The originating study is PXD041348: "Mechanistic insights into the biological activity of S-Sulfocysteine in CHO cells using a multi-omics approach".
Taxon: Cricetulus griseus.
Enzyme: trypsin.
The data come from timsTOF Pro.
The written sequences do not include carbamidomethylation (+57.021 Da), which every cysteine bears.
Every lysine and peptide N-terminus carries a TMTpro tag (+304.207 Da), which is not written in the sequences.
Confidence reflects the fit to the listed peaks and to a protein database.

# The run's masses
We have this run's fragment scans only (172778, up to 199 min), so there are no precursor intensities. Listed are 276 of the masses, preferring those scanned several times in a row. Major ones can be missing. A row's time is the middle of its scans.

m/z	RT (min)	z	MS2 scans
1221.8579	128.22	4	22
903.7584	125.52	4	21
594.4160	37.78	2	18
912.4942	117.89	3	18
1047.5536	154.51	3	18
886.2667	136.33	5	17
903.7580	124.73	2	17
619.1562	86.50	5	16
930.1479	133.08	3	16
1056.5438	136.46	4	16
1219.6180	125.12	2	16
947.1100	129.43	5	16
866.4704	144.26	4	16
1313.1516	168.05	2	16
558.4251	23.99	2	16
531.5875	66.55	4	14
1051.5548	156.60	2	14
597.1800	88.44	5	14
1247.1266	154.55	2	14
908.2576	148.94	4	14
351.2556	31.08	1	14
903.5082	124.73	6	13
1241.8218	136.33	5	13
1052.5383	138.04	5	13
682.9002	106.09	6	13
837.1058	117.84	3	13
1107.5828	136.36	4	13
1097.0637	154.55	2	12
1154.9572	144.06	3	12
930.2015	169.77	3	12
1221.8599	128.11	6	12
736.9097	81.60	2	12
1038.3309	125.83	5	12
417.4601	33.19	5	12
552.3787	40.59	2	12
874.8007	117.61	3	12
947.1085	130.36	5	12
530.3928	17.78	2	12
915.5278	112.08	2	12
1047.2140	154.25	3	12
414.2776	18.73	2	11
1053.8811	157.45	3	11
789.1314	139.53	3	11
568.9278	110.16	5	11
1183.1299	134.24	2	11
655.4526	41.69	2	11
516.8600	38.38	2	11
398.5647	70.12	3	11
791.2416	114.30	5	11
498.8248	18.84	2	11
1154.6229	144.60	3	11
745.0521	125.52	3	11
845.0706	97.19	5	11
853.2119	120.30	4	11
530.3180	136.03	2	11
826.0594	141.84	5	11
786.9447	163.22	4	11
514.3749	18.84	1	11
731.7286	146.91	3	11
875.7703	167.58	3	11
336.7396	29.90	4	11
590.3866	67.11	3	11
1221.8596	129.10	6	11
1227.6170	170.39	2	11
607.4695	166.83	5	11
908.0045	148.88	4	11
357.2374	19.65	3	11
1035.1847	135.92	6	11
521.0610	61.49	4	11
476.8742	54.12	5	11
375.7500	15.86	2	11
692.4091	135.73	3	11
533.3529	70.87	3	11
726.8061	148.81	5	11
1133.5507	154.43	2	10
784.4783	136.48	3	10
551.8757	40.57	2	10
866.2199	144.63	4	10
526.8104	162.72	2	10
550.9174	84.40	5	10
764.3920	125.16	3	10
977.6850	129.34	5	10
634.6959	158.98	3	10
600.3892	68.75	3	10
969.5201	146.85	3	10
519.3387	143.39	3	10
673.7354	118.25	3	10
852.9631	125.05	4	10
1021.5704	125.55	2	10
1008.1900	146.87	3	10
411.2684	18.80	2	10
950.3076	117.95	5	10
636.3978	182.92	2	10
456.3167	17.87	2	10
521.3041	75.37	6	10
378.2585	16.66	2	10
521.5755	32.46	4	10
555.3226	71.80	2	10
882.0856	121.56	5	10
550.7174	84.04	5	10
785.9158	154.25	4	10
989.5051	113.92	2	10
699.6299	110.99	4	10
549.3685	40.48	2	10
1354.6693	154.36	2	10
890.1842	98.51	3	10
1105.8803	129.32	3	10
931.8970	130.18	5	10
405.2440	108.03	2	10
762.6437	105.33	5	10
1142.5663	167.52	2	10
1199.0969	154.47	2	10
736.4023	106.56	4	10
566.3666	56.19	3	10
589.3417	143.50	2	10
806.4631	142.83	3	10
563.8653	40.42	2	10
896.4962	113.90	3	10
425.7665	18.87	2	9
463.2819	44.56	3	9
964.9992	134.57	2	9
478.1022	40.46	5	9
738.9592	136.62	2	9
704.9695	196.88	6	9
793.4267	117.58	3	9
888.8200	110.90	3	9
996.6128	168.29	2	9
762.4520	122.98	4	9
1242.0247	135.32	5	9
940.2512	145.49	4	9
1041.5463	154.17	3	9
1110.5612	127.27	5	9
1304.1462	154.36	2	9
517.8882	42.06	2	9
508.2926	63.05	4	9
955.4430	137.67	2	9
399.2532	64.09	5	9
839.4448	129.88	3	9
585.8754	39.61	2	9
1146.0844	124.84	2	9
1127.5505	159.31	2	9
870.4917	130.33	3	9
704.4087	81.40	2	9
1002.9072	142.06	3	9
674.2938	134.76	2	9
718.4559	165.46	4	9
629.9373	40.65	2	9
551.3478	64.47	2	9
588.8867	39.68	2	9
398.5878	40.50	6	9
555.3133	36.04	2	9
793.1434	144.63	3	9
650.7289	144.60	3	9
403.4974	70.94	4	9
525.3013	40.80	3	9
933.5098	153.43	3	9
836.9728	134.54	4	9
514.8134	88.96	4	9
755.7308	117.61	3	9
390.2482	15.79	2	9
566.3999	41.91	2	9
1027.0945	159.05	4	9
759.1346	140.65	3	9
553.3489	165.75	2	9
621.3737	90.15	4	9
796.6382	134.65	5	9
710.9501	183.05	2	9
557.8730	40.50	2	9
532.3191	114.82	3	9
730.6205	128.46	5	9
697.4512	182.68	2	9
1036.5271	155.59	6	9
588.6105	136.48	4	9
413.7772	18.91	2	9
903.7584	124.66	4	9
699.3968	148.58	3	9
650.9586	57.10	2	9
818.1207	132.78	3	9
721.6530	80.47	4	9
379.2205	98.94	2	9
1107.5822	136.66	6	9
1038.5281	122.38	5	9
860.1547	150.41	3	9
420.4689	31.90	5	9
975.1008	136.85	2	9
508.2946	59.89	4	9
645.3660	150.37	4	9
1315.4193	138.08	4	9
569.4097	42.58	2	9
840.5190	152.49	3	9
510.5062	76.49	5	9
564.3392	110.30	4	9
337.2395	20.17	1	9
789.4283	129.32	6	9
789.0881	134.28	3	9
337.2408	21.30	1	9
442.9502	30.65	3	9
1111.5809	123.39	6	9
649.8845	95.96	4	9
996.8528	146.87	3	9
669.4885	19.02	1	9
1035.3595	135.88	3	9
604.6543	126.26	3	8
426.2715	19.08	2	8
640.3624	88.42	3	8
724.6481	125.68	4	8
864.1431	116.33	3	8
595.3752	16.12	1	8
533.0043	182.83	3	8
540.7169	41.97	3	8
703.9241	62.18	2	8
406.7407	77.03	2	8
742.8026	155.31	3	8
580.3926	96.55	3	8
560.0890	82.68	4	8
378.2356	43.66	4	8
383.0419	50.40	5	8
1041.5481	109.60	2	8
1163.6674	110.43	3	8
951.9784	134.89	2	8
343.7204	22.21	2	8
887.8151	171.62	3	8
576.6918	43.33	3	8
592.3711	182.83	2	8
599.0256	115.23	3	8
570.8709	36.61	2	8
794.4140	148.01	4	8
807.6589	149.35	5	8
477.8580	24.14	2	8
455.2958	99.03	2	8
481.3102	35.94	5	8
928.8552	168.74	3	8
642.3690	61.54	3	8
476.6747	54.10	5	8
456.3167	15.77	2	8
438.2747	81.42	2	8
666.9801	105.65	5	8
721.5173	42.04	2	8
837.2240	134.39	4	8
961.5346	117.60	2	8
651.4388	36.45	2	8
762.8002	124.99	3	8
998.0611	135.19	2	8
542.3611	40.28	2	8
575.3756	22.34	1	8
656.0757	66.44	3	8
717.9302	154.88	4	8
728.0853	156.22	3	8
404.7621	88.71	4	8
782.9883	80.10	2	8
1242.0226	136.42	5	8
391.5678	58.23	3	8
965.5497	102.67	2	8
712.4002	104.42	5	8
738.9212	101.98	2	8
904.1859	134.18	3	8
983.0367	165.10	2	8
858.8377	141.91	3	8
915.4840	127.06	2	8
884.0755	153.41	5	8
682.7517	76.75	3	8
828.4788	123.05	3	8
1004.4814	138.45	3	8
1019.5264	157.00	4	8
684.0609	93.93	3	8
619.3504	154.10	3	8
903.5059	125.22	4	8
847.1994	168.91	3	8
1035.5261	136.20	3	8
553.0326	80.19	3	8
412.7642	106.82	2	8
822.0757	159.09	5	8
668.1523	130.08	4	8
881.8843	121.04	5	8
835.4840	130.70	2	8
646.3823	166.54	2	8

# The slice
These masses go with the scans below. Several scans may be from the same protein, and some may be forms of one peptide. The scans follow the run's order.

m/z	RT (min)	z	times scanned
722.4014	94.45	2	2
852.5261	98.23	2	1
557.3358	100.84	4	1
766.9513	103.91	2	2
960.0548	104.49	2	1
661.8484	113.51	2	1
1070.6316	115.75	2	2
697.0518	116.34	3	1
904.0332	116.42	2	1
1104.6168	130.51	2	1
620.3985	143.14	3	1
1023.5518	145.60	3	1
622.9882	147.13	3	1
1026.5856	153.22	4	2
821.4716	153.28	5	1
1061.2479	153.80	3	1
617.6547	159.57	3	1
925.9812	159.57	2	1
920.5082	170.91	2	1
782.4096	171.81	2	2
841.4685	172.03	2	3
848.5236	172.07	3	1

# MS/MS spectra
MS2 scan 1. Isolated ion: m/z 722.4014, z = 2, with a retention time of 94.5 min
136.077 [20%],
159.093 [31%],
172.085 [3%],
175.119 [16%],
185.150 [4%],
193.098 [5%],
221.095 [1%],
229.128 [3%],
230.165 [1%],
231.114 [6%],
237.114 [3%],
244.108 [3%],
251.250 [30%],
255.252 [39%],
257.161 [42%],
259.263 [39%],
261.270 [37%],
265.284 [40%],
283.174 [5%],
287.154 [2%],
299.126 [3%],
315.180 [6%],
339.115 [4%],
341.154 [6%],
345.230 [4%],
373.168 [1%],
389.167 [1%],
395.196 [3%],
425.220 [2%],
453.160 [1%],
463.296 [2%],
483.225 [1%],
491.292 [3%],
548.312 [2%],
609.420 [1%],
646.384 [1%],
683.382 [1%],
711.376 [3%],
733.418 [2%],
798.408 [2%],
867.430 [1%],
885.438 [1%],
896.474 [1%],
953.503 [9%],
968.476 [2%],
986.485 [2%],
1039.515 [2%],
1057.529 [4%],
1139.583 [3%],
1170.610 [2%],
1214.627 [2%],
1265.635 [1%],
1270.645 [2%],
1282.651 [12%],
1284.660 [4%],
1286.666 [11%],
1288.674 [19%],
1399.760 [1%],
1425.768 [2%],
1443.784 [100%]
Potential peptides: {"WGYSSTAIVR": 0.99}
Ions assigned: immonium Y (136.08) | immonium W (159.09) | y1 (175.12) | y2-17 (257.16) | y6-17^2 (315.18) | a1 (463.30) | b1 (491.29) | b2 (548.31) | y6 (646.38) | a3 (683.38) | b3 (711.38) | y7 (733.42) | b4 (798.41) | b5-18 (867.43) | b5 (885.44) | y8 (896.47) | y9 (953.50) | b6-18 (968.48) | b6 (986.49) | b7-18 (1039.52) | b7 (1057.53) | b8 (1170.61) | precursor (1443.78)

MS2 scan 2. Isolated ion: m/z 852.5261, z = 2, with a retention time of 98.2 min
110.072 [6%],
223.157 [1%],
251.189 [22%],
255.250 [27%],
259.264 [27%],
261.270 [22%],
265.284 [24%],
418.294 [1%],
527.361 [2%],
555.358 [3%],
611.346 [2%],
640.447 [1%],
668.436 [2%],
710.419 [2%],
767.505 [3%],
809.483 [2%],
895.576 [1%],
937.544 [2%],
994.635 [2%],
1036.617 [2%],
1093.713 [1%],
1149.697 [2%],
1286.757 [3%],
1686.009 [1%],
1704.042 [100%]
Potential peptides: {"LHIVQVVCK": 0.90}
Ions assigned: immonium H (110.07) | b1 (418.29) | a2 (527.36) | b2 (555.36) | y2 (611.35) | a3 (640.45) | b3 (668.44) | y3 (710.42) | b4 (767.51) | y4 (809.48) | b5 (895.58) | y5 (937.54) | b6 (994.64) | y6 (1036.62) | b7 (1093.71) | y7 (1149.70) | y8 (1286.76) | precursor (1704.04)

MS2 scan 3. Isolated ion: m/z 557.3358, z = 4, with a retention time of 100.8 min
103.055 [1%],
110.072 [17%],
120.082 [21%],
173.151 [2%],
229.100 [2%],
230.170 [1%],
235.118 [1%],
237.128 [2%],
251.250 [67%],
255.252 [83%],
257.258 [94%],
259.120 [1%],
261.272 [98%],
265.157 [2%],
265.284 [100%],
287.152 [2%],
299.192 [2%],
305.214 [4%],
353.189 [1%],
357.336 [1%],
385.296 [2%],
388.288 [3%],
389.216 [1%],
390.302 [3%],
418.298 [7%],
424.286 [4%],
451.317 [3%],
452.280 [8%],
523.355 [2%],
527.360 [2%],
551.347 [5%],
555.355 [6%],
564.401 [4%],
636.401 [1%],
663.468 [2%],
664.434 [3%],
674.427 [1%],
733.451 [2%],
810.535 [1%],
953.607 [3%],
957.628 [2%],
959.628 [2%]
Potential peptides: {"LHFMIKDPANK": 0.70, "something unlisted": 0.30}
Ions assigned: immonium H (110.07) | immonium F (120.08) | cleaved tag (305.21) | a1 (390.30) | b1 (418.30) | y1 (451.32) | a2 (527.36) | b2 (555.36) | y3 (636.40) | a3 (674.43) | y4 (733.45)

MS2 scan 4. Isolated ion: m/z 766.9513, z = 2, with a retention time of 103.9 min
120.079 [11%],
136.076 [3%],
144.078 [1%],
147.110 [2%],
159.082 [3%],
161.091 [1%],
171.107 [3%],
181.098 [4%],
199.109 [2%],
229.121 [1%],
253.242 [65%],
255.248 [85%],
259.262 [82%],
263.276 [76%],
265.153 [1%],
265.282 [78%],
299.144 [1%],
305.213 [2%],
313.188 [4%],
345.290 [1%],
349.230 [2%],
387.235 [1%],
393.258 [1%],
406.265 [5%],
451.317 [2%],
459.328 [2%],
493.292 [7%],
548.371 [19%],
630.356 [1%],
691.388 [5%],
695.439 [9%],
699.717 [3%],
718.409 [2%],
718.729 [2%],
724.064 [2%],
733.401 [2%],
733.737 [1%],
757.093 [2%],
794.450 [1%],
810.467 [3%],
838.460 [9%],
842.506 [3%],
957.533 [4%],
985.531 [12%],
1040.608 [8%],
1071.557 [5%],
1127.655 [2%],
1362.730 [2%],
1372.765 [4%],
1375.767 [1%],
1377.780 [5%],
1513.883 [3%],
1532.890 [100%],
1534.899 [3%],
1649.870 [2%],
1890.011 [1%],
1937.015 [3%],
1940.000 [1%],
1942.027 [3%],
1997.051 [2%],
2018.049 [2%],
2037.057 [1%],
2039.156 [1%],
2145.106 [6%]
Potential peptides: {"TSPTFFPK": 0.90}
Ions assigned: immonium F (120.08) | cleaved tag (305.21) | b1 (406.27) | y1 (451.32) | b2 (493.29) | y2 (548.37) | b4 (691.39) | y3 (695.44) | a5 (810.47) | b5 (838.46) | y4 (842.51) | a6 (957.53) | b6 (985.53) | y6 (1040.61) | precursor (1532.89)

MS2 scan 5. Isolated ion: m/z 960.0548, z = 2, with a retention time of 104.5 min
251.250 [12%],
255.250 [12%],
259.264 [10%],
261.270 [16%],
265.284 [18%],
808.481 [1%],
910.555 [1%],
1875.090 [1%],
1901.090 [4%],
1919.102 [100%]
Potential peptides: {"NIYLNSGLTSTK": 0.60, "something unlisted": 0.40}
Ions assigned: b4 (808.48) | y6 (910.56) | precursor (1919.10)

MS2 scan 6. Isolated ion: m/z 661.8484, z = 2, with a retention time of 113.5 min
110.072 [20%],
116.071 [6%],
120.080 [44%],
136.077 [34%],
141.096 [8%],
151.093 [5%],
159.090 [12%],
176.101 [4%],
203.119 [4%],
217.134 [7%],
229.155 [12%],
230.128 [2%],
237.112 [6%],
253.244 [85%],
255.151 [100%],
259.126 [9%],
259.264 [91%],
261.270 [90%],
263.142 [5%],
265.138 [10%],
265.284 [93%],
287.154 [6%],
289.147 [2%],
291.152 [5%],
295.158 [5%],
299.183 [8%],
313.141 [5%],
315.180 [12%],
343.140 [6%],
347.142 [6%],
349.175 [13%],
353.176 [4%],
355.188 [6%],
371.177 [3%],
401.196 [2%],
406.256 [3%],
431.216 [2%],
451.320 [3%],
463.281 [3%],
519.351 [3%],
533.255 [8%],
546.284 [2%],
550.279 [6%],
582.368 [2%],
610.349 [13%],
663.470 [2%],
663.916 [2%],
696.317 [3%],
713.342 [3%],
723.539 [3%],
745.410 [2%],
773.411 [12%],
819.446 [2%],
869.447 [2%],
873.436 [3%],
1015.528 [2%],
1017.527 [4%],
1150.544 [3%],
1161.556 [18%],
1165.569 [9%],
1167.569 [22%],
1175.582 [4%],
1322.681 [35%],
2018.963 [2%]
Potential peptides: {"GTFYPFMR": 0.60, "something unlisted": 0.40}
Ions assigned: immonium F (120.08) | immonium Y (136.08) | b2 (463.28) | y4-17 (533.26) | y4 (550.28) | b3 (610.35) | y5-17 (696.32) | y5 (713.34) | b4 (773.41) | b6 (1017.53) | precursor (1322.68)

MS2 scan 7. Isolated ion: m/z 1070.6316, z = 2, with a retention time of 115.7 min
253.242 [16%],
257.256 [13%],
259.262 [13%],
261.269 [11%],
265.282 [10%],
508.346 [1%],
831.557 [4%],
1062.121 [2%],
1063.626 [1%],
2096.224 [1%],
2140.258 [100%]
Potential peptides: {"GVFITNSTGQPLIGK": 0.60, "something unlisted": 0.40}
Ions assigned: y2 (508.35) | y5 (831.56) | precursor-17^2 (1062.12) | precursor (2140.26)

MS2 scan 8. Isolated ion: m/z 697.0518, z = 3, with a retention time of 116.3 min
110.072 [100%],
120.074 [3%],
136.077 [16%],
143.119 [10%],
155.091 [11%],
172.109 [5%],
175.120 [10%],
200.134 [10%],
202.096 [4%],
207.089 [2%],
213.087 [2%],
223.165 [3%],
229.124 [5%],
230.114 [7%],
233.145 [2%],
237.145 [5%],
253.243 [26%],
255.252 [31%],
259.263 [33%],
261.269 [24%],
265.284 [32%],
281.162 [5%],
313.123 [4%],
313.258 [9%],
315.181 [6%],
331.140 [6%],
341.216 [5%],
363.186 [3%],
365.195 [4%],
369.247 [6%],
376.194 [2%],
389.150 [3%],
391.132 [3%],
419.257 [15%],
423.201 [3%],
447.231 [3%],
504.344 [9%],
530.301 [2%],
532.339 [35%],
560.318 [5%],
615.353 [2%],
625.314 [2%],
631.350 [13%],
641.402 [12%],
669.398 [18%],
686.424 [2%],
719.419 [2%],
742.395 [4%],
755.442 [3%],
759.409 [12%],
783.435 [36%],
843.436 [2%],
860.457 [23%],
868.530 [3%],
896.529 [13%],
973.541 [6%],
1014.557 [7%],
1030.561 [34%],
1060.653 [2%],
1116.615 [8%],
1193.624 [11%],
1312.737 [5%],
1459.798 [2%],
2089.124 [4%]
Potential peptides: {"NLHNLYGLTQAIASNR": 0.99}
Ions assigned: immonium H (110.07) | immonium Y (136.08) | y1 (175.12) | int(TQ) (230.11) | int(LHN) (365.20) | y3 (376.19) | b1 (419.26) | y4 (447.23) | a2 (504.34) | b6^2 (530.30) | b2 (532.34) | y5 (560.32) | b8^2 (615.35) | y6 (631.35) | a3 (641.40) | b3 (669.40) | y7-17 (742.40) | a4 (755.44) | y7 (759.41) | b4 (783.44) | y8-17 (843.44) | y8 (860.46) | a5 (868.53) | b5 (896.53) | y9 (973.54) | y10 (1030.56) | b7 (1116.62) | y11 (1193.62) | b9-18 (1312.74)

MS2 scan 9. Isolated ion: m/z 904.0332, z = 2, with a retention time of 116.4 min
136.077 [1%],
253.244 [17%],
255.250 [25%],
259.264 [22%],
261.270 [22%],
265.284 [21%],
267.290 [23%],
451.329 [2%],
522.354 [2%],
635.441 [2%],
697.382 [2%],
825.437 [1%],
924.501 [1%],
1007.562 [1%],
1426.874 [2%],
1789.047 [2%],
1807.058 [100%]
Potential peptides: {"GAYTQVTFLAK": 0.90}
Ions assigned: immonium Y (136.08) | y2 (522.35) | y3 (635.44) | b4 (697.38) | b5 (825.44) | b6 (924.50) | precursor (1807.06)

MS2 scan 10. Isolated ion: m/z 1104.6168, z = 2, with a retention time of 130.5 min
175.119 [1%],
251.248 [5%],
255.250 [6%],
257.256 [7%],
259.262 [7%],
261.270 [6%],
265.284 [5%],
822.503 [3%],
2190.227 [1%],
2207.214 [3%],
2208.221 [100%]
Potential peptides: {"AGYIIPLQGPSLTTTESR": 0.60, "something unlisted": 0.40}
Ions assigned: y1 (175.12) | b5 (822.50) | precursor (2208.22)

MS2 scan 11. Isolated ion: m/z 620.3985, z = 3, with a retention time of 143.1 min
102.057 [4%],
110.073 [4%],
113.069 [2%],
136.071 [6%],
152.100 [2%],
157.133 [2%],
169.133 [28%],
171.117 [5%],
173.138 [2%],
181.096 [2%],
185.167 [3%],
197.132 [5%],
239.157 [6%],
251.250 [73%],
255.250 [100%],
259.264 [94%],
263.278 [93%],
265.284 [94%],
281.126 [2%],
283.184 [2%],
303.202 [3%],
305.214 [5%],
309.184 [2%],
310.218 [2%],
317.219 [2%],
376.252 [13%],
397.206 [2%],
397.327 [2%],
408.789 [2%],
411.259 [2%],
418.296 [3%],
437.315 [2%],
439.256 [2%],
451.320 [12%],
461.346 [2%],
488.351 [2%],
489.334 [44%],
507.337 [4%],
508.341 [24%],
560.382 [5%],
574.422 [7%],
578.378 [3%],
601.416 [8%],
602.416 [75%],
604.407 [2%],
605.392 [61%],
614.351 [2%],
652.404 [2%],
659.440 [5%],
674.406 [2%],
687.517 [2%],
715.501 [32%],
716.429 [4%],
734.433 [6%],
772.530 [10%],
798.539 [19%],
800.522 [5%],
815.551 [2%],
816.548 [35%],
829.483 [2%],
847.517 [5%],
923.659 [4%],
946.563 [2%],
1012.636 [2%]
Potential peptides: {"ALLITPVLEPGK": 0.99}
Ions assigned: y3^2 (303.20) | cleaved tag (305.21) | b1 (376.25) | int(LEPG) (397.21) | int(ITPV) (411.26) | int(PVLE) (439.26) | y1 (451.32) | b2 (489.33) | y2 (508.34) | a3 (574.42) | b3 (602.42) | y3 (605.39) | b4 (715.50) | y4-18 (716.43) | y4 (734.43) | b5-18 (798.54) | b5 (816.55) | y5 (847.52)

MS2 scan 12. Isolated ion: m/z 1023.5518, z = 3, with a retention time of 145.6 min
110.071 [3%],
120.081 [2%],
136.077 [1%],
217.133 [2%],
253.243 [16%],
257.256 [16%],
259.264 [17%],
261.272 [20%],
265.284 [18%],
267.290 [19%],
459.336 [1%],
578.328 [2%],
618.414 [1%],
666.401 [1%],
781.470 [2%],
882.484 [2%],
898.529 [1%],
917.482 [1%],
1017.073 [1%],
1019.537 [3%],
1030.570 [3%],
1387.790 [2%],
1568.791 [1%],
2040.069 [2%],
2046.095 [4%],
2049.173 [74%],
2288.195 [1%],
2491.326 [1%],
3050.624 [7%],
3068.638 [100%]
Potential peptides: {"LCPGGQLPFLLYGTEVHTDTNK": 0.90}
Ions assigned: immonium H (110.07) | immonium F (120.08) | immonium Y (136.08) | b2 (578.33) | y3 (666.40) | y5 (882.48) | b6 (917.48) | y6 (1019.54) | b7 (1030.57) | b10 (1387.79) | y11 (1568.79) | b18 (2288.20) | y20 (2491.33) | precursor (3068.64)

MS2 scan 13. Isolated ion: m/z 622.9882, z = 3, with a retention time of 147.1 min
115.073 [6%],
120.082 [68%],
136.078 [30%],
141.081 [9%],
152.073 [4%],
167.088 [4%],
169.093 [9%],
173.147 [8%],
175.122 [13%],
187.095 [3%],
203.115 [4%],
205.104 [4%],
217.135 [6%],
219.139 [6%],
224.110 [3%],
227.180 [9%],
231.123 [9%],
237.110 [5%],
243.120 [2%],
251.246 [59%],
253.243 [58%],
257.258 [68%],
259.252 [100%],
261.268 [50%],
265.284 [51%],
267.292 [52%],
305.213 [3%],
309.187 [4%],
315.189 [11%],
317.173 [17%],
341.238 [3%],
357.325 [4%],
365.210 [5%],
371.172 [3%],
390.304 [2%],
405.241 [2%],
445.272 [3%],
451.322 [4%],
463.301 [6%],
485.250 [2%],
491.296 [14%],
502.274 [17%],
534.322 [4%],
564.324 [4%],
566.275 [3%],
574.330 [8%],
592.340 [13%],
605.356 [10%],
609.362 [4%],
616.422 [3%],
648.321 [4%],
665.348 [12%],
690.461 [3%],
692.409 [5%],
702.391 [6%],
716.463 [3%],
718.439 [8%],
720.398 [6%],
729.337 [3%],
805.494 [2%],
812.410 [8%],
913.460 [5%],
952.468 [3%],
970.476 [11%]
Potential peptides: {"WTQLGTFYPFM(+15.99)R": 0.99}
Ions assigned: immonium F (120.08) | immonium Y (136.08) | cleaved tag (305.21) | a1 (463.30) | b1 (491.30) | y4-64 (502.27) | y4 (566.28) | b2-18 (574.33) | b2 (592.34) | a3 (692.41) | b3-18 (702.39) | b3 (720.40) | y5 (729.34) | y6-64 (812.41) | y7-64 (913.46) | y8-64 (970.48)

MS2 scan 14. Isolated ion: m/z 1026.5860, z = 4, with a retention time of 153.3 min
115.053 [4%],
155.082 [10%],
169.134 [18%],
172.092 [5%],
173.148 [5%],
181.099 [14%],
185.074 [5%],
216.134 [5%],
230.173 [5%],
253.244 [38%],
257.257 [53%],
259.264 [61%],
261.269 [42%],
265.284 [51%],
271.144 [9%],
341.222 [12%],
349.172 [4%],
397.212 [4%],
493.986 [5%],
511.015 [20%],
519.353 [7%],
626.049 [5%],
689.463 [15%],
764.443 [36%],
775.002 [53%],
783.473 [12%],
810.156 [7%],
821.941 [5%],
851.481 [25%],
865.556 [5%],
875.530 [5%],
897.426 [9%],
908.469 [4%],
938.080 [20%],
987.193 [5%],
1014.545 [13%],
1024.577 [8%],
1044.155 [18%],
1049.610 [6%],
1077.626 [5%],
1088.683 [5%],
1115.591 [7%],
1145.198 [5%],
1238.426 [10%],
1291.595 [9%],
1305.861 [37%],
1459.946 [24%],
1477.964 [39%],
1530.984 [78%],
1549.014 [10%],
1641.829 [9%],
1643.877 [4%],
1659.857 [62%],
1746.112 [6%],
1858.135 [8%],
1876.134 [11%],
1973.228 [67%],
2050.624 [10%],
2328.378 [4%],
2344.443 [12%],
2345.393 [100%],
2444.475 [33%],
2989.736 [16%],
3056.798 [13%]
Potential peptides: {"KVTVLGVATAPTQVLSNGVPVSNFTYSPESK": 0.90}
Ions assigned: y4 (764.44) | b10^2 (775.00) | y5 (851.48) | y14^2 (908.47) | b13^2 (938.08) | y6 (1014.55) | b15^2 (1044.16) | y7 (1115.59) | b7 (1305.86) | b9-18 (1459.95) | b9 (1477.96) | b10-18 (1530.98) | b10 (1549.01) | y12-18 (1641.83) | y12 (1659.86) | b13-17 (1858.14) | b18-17 (2328.38) | b18 (2345.39) | b19 (2444.48)

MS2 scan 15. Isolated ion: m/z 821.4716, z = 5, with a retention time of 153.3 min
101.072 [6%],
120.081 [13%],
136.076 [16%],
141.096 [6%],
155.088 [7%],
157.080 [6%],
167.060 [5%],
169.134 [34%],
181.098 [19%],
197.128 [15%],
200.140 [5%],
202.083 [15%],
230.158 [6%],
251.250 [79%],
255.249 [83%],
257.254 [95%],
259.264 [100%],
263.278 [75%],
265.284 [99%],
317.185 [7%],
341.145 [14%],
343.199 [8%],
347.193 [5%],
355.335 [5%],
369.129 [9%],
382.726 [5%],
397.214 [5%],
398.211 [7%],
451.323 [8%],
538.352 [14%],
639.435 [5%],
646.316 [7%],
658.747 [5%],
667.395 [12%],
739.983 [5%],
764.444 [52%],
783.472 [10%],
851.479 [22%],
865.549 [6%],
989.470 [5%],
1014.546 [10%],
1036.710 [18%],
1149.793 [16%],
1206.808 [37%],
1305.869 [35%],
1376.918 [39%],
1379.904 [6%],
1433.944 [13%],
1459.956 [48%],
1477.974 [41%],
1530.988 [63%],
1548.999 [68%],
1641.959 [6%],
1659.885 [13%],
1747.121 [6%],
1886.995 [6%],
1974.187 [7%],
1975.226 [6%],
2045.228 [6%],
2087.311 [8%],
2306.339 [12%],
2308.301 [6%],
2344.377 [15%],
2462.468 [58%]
Same neutral mass as scan 14, at another charge and at about the same time. Shared peaks include that scan's b7, b9, b10, y4, y5, y6 and y12.
Potential peptides: {"KVTVLGVATAPTQVLSNGVPVSNFTYSPESK": 0.99}
Ions assigned: immonium Q (101.07) | immonium F (120.08) | immonium Y (136.08) | int(VATA) (343.20) | y4^2 (382.73) | y1 (451.32) | y2 (538.35) | int(PVSNFT) (646.32) | y3 (667.40) | y4 (764.44) | y5 (851.48) | b12-17^2 (865.55) | y6 (1014.55) | b4 (1036.71) | b5 (1149.79) | b6 (1206.81) | b7 (1305.87) | b8 (1376.92) | b9-18 (1459.96) | b9 (1477.97) | b10-18 (1530.99) | b10 (1549.00) | y12 (1659.89) | b12 (1747.12) | b14 (1974.19) | b15 (2087.31)

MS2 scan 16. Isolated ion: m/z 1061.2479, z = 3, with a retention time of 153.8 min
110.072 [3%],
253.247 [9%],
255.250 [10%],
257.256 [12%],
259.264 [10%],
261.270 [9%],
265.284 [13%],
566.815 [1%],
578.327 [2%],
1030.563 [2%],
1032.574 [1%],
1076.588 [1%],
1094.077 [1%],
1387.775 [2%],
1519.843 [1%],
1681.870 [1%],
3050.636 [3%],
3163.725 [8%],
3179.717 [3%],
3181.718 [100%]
Compared with scan 12, the neutral mass is about 113.09 Da heavier. Recurring here: scan 12's b2, b7 and b10. Moved by the same mass: scan 12's y11 to 1681.87 (y12 here).
Potential peptides: {"LCPGGQLPFLLYGTEVHTDTNKI": 0.90}
Ions assigned: immonium H (110.07) | y7^2 (566.82) | b2 (578.33) | b7 (1030.56) | y16^2 (1076.59) | b17^2 (1094.08) | b10 (1387.78) | y12 (1681.87) | b22 (3050.64) | precursor (3181.72)

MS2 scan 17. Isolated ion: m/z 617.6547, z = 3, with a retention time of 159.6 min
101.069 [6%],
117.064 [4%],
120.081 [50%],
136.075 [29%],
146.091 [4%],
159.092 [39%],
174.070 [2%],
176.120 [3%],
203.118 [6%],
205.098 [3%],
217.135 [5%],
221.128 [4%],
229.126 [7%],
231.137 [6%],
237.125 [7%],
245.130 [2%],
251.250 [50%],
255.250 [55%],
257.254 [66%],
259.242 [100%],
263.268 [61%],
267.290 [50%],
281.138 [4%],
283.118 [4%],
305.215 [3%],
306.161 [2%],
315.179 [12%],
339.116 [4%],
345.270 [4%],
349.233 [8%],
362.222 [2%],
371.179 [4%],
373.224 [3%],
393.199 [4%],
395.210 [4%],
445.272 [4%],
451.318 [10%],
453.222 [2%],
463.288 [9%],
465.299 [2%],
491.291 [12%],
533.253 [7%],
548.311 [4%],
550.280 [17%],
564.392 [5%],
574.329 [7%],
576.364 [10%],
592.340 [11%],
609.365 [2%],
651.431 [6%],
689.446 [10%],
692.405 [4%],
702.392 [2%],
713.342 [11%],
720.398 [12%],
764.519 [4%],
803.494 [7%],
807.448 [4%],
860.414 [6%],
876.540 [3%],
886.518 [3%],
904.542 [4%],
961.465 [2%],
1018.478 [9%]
Compared with scan 13, this peptide measures about 16.00 Da lighter. Shared peaks include scan 13's b1, b2 and b3. Shifted by that mass: that scan's y4 to 550.28, y5 to 713.34.
Potential peptides: {"WTQLGTFYPFMR": 0.99}
Ions assigned: immonium F (120.08) | immonium Y (136.08) | immonium W (159.09) | cleaved tag (305.22) | y2 (306.16) | y3 (453.22) | b1 (491.29) | y4-17 (533.25) | y4 (550.28) | b2-18 (574.33) | b2 (592.34) | a3 (692.41) | b3-18 (702.39) | y5 (713.34) | b3 (720.40) | y6 (860.41) | y7 (961.47) | y8 (1018.48)

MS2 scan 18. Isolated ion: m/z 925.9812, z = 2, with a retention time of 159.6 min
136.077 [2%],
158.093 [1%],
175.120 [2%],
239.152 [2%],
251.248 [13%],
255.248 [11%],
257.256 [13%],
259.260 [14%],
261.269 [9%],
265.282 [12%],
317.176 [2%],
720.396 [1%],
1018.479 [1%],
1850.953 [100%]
Potential peptides: {"WTQLGTFYPFMR": 0.90}
Ions assigned: immonium Y (136.08) | y1-17 (158.09) | y1 (175.12) | b3 (720.40) | y8 (1018.48) | precursor (1850.95)

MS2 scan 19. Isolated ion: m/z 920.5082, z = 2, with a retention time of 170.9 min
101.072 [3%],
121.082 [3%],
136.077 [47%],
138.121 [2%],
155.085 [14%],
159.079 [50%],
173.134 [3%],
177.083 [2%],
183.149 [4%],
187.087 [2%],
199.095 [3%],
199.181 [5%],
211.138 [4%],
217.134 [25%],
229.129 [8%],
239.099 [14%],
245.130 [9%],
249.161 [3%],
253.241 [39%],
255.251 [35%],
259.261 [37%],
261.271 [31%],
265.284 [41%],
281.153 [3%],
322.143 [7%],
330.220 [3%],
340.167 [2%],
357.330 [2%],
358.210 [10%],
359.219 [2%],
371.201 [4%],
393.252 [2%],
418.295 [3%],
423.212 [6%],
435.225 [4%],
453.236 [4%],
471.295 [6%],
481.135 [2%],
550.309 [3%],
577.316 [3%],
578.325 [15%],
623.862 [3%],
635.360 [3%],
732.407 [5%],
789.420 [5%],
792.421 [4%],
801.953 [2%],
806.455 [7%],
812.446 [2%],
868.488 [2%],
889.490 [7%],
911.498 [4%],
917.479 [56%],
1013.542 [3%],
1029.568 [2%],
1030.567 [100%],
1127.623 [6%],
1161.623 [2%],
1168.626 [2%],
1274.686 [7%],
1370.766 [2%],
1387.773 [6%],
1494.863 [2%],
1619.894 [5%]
Compared with scan 12, this peptide measures about 1228.63 Da lighter. Recurring here: scan 12's b2, b6, b7 and b10.
Potential peptides: {"LCPGGQLPFLLYGT": 0.99}
Ions assigned: immonium Q (101.07) | immonium Y (136.08) | y2-18 (159.08) | int(PF-28) (217.13) | int(PF) (245.13) | y3-18 (322.14) | int(LPF) (358.21) | b1 (418.30) | y4-18 (435.23) | y4 (453.24) | int(LPFL) (471.30) | b2 (578.33) | b4 (732.41) | b5 (789.42) | y7-18 (792.42) | a6 (889.49) | precursor-18^2 (911.50) | b6 (917.48) | b7-17 (1013.54) | b7 (1030.57) | b8 (1127.62) | b9 (1274.69) | b10-17 (1370.77) | b10 (1387.77)

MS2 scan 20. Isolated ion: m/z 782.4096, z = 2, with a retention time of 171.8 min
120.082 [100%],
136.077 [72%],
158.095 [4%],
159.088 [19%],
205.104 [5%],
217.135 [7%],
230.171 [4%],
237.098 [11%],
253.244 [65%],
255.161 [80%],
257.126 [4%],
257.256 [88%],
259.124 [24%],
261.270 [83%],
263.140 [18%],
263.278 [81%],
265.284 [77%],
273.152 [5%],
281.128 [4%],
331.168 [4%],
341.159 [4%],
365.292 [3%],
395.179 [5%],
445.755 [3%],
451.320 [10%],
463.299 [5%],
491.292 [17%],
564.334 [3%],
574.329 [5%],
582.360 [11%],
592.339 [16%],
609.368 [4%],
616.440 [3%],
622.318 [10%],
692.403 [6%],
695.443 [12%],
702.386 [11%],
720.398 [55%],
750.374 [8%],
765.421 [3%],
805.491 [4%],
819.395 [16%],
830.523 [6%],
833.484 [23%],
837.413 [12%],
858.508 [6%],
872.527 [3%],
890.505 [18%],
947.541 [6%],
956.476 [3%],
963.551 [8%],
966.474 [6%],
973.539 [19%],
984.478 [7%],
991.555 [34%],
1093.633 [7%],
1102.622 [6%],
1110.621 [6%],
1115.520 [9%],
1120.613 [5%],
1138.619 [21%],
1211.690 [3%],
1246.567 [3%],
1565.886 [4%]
Compared with scan 17, the neutral mass is about 287.14 Da lighter. Recurring here: that scan's b1, b2 and b3. Moved by the same mass: scan 17's y4 to 263.14 (y2 here).
Potential peptides: {"WTQLGTFYPF": 0.99}
Ions assigned: immonium F (120.08) | immonium Y (136.08) | y2 (263.14) | a1 (463.30) | b1 (491.29) | b2-18 (574.33) | b2 (592.34) | a3 (692.40) | b3-18 (702.39) | b3 (720.40) | a4 (805.49) | b4 (833.48) | b5 (890.51) | a6 (963.55) | b6-18 (973.54) | b6 (991.56) | a7 (1110.62) | b7-18 (1120.61) | b7 (1138.62)

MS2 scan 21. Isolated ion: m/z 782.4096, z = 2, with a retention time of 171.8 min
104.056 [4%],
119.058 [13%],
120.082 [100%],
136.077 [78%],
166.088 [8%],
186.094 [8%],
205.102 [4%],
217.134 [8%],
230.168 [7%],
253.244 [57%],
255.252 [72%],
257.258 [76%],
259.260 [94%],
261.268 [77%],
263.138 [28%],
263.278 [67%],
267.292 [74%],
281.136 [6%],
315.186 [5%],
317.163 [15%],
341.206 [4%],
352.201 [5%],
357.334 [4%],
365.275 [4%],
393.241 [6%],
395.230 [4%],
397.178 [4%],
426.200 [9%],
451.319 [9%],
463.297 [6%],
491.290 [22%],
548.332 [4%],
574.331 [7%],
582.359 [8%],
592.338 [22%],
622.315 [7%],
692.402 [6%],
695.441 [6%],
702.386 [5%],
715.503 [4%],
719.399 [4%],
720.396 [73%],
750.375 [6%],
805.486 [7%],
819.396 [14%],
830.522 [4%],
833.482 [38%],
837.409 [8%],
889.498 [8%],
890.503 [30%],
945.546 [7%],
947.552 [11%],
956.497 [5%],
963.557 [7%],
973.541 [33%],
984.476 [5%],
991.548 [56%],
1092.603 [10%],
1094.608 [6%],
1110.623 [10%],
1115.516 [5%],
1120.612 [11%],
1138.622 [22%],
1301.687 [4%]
The same precursor as scan 20 and at about the same time. Recurring here: that scan's b1, b2, b3, b4, b5, b6, b7 and y2.
Potential peptides: {"WTQLGTFYPF": 0.99}
Ions assigned: immonium F (120.08) | immonium Y (136.08) | y1 (166.09) | y2 (263.14) | y3 (426.20) | a1 (463.30) | b1 (491.29) | b2-18 (574.33) | b2 (592.34) | a3 (692.40) | b3-18 (702.39) | b3 (720.40) | a4 (805.49) | b4 (833.48) | b5 (890.50) | a6 (963.56) | b6-18 (973.54) | b6 (991.55) | a7 (1110.62) | b7-18 (1120.61) | b7 (1138.62) | b8 (1301.69)

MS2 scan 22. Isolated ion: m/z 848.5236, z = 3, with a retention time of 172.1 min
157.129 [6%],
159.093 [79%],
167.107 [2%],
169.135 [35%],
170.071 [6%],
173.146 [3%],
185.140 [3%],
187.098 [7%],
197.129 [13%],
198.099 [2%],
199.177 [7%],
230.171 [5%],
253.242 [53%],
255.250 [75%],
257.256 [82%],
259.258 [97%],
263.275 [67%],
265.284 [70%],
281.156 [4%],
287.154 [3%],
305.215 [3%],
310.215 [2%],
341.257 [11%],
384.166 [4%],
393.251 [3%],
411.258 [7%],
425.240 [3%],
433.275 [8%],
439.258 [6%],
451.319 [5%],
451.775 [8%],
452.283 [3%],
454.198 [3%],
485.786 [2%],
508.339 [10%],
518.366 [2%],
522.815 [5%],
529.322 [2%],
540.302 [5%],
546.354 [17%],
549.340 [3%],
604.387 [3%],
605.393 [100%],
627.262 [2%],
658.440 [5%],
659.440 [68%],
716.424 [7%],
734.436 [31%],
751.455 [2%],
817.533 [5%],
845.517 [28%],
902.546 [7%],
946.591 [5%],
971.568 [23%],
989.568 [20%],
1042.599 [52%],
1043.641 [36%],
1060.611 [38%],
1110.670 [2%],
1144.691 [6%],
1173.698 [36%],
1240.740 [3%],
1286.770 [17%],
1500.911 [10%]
Compared with scan 11, this peptide measures about 684.38 Da heavier. The peaks in common include that scan's y1, y2, y3 and y4. Moved by the same mass: that scan's b1 to 1060.61 (b7 here), b2 to 1173.70 (b8 here), b3 to 1286.77 (b9 here), b5 to 1500.91 (b11 here).
Potential peptides: {"QLLWGSALLITPVLEPGK": 0.99}
Ions assigned: immonium W (159.09) | int(PV-28) (169.14) | int(PV) (197.13) | cleaved tag (305.22) | int(PVL) (310.22) | int(ITPV) (411.26) | b1 (433.28) | int(PVLE) (439.26) | y1 (451.32) | y2 (508.34) | a2 (518.37) | b2-17 (529.32) | b2 (546.35) | y3 (605.39) | b3 (659.44) | y4-18 (716.42) | y4 (734.44) | b4 (845.52) | b5 (902.55) | y6 (946.59) | b6-18 (971.57) | b6 (989.57) | b7-18 (1042.60) | y7 (1043.64) | b7 (1060.61) | y8 (1144.69) | b8 (1173.70) | y9-17 (1240.74) | b9 (1286.77) | b11 (1500.91)

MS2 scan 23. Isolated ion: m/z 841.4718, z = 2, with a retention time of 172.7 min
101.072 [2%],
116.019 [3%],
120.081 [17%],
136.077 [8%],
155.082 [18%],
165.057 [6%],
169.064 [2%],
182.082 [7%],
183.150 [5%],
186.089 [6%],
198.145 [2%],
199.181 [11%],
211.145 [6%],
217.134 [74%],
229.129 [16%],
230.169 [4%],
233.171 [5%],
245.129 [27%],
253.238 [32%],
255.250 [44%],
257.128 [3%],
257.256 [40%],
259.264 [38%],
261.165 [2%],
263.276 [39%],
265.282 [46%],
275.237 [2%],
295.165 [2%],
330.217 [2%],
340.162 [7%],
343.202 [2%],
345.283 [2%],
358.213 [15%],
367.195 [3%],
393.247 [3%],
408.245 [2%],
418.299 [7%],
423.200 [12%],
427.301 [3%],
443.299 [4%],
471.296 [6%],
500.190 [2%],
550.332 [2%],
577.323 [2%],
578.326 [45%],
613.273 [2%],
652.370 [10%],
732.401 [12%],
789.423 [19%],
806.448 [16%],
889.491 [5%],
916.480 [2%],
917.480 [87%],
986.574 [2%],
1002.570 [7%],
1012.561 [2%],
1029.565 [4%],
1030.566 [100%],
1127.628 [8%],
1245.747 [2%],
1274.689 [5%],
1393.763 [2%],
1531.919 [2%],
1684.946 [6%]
Relative to scan 19, this peptide measures about 158.07 Da lighter. Shared peaks include scan 19's b1, b2, b4, b5, b6, b7, b8 and b9. Moved by the same mass: scan 19's y4 to 295.17 (y2 here).
Potential peptides: {"LCPGGQLPFLLY": 0.99}
Ions assigned: immonium Q (101.07) | immonium F (120.08) | immonium Y (136.08) | y1 (182.08) | y2 (295.17) | int(PGGQ) (340.16) | int(LPF) (358.21) | y3 (408.25) | b1 (418.30) | int(LPFL) (471.30) | a2 (550.33) | b2 (578.33) | y5 (652.37) | b4 (732.40) | b5 (789.42) | a6 (889.49) | b6 (917.48) | a7 (1002.57) | b7-18 (1012.56) | b7 (1030.57) | b8 (1127.63) | b9 (1274.69)

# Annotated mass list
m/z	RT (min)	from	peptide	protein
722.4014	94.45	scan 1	WGYSSTAIVR	Lysosomal alpha-glucosidase (A0A8C2QK49)
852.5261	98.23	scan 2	LHIVQVVCK	Clic1
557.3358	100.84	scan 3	LHFMIKDPANK (uncertain)	Lysosomal alpha-glucosidase (A0A8C2QK49), if the peptide is right
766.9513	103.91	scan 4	TSPTFFPK	Lysosomal alpha-glucosidase (A0A8C2QK49)
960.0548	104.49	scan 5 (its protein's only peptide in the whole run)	NIYLNSGLTSTK (uncertain)	Adam17, if the peptide is right (rests on one peptide)
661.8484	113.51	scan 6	GTFYPFMR (uncertain)	Lysosomal alpha-glucosidase (A0A8C2QK49), if the peptide is right
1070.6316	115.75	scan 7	GVFITNSTGQPLIGK (uncertain)	Lysosomal alpha-glucosidase (A0A8C2QK49), if the peptide is right
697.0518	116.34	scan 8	NLHNLYGLTQAIASNR	Lysosomal alpha-glucosidase (A0A8C2QK49)
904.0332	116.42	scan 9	GAYTQVTFLAK	Lysosomal alpha-glucosidase (A0A8C2QK49)
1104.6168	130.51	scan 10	AGYIIPLQGPSLTTTESR (uncertain)	Lysosomal alpha-glucosidase (A0A8C2QK49), if the peptide is right
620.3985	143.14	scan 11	ALLITPVLEPGK	Lysosomal alpha-glucosidase (A0A8C2QK49)
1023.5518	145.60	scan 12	LCPGGQLPFLLYGTEVHTDTNK	Clic1
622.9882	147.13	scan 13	WTQLGTFYPFM(+15.99)R	Lysosomal alpha-glucosidase (A0A8C2QK49)
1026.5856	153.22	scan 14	KVTVLGVATAPTQVLSNGVPVSNFTYSPESK	Lysosomal alpha-glucosidase (A0A8C2QK49)
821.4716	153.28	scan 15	KVTVLGVATAPTQVLSNGVPVSNFTYSPESK	Lysosomal alpha-glucosidase (A0A8C2QK49)
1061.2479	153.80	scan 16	LCPGGQLPFLLYGTEVHTDTNKI	Clic1
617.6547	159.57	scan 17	WTQLGTFYPFMR	Lysosomal alpha-glucosidase (A0A8C2QK49)
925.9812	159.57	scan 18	WTQLGTFYPFMR	Lysosomal alpha-glucosidase (A0A8C2QK49)
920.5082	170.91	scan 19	LCPGGQLPFLLYGT	Clic1
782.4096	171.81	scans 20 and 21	WTQLGTFYPF	Lysosomal alpha-glucosidase (A0A8C2QK49)
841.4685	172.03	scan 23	LCPGGQLPFLLY	Clic1
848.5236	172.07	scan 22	QLLWGSALLITPVLEPGK	Lysosomal alpha-glucosidase (A0A8C2QK49)

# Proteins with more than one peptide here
- Scans 1, 4, 8, 9, 11, 13, 14, 15, 17, 18, 20, 21 and 22: 9 peptides of Lysosomal alpha-glucosidase (A0A8C2QK49). These scans cover residues 151-158, 372-381, 566-581, 657-668, 739-756, 870-880 and 902-932 of its 951 residues. Scans 3, 6, 7 and 10 may belong here too.
- Scans 2, 12, 16, 19 and 23: 5 peptides of Chloride intracellular channel protein (Clic1, A0A9J7HCK9). These scans cover residues 58-80 and 195-203 of its 252 residues.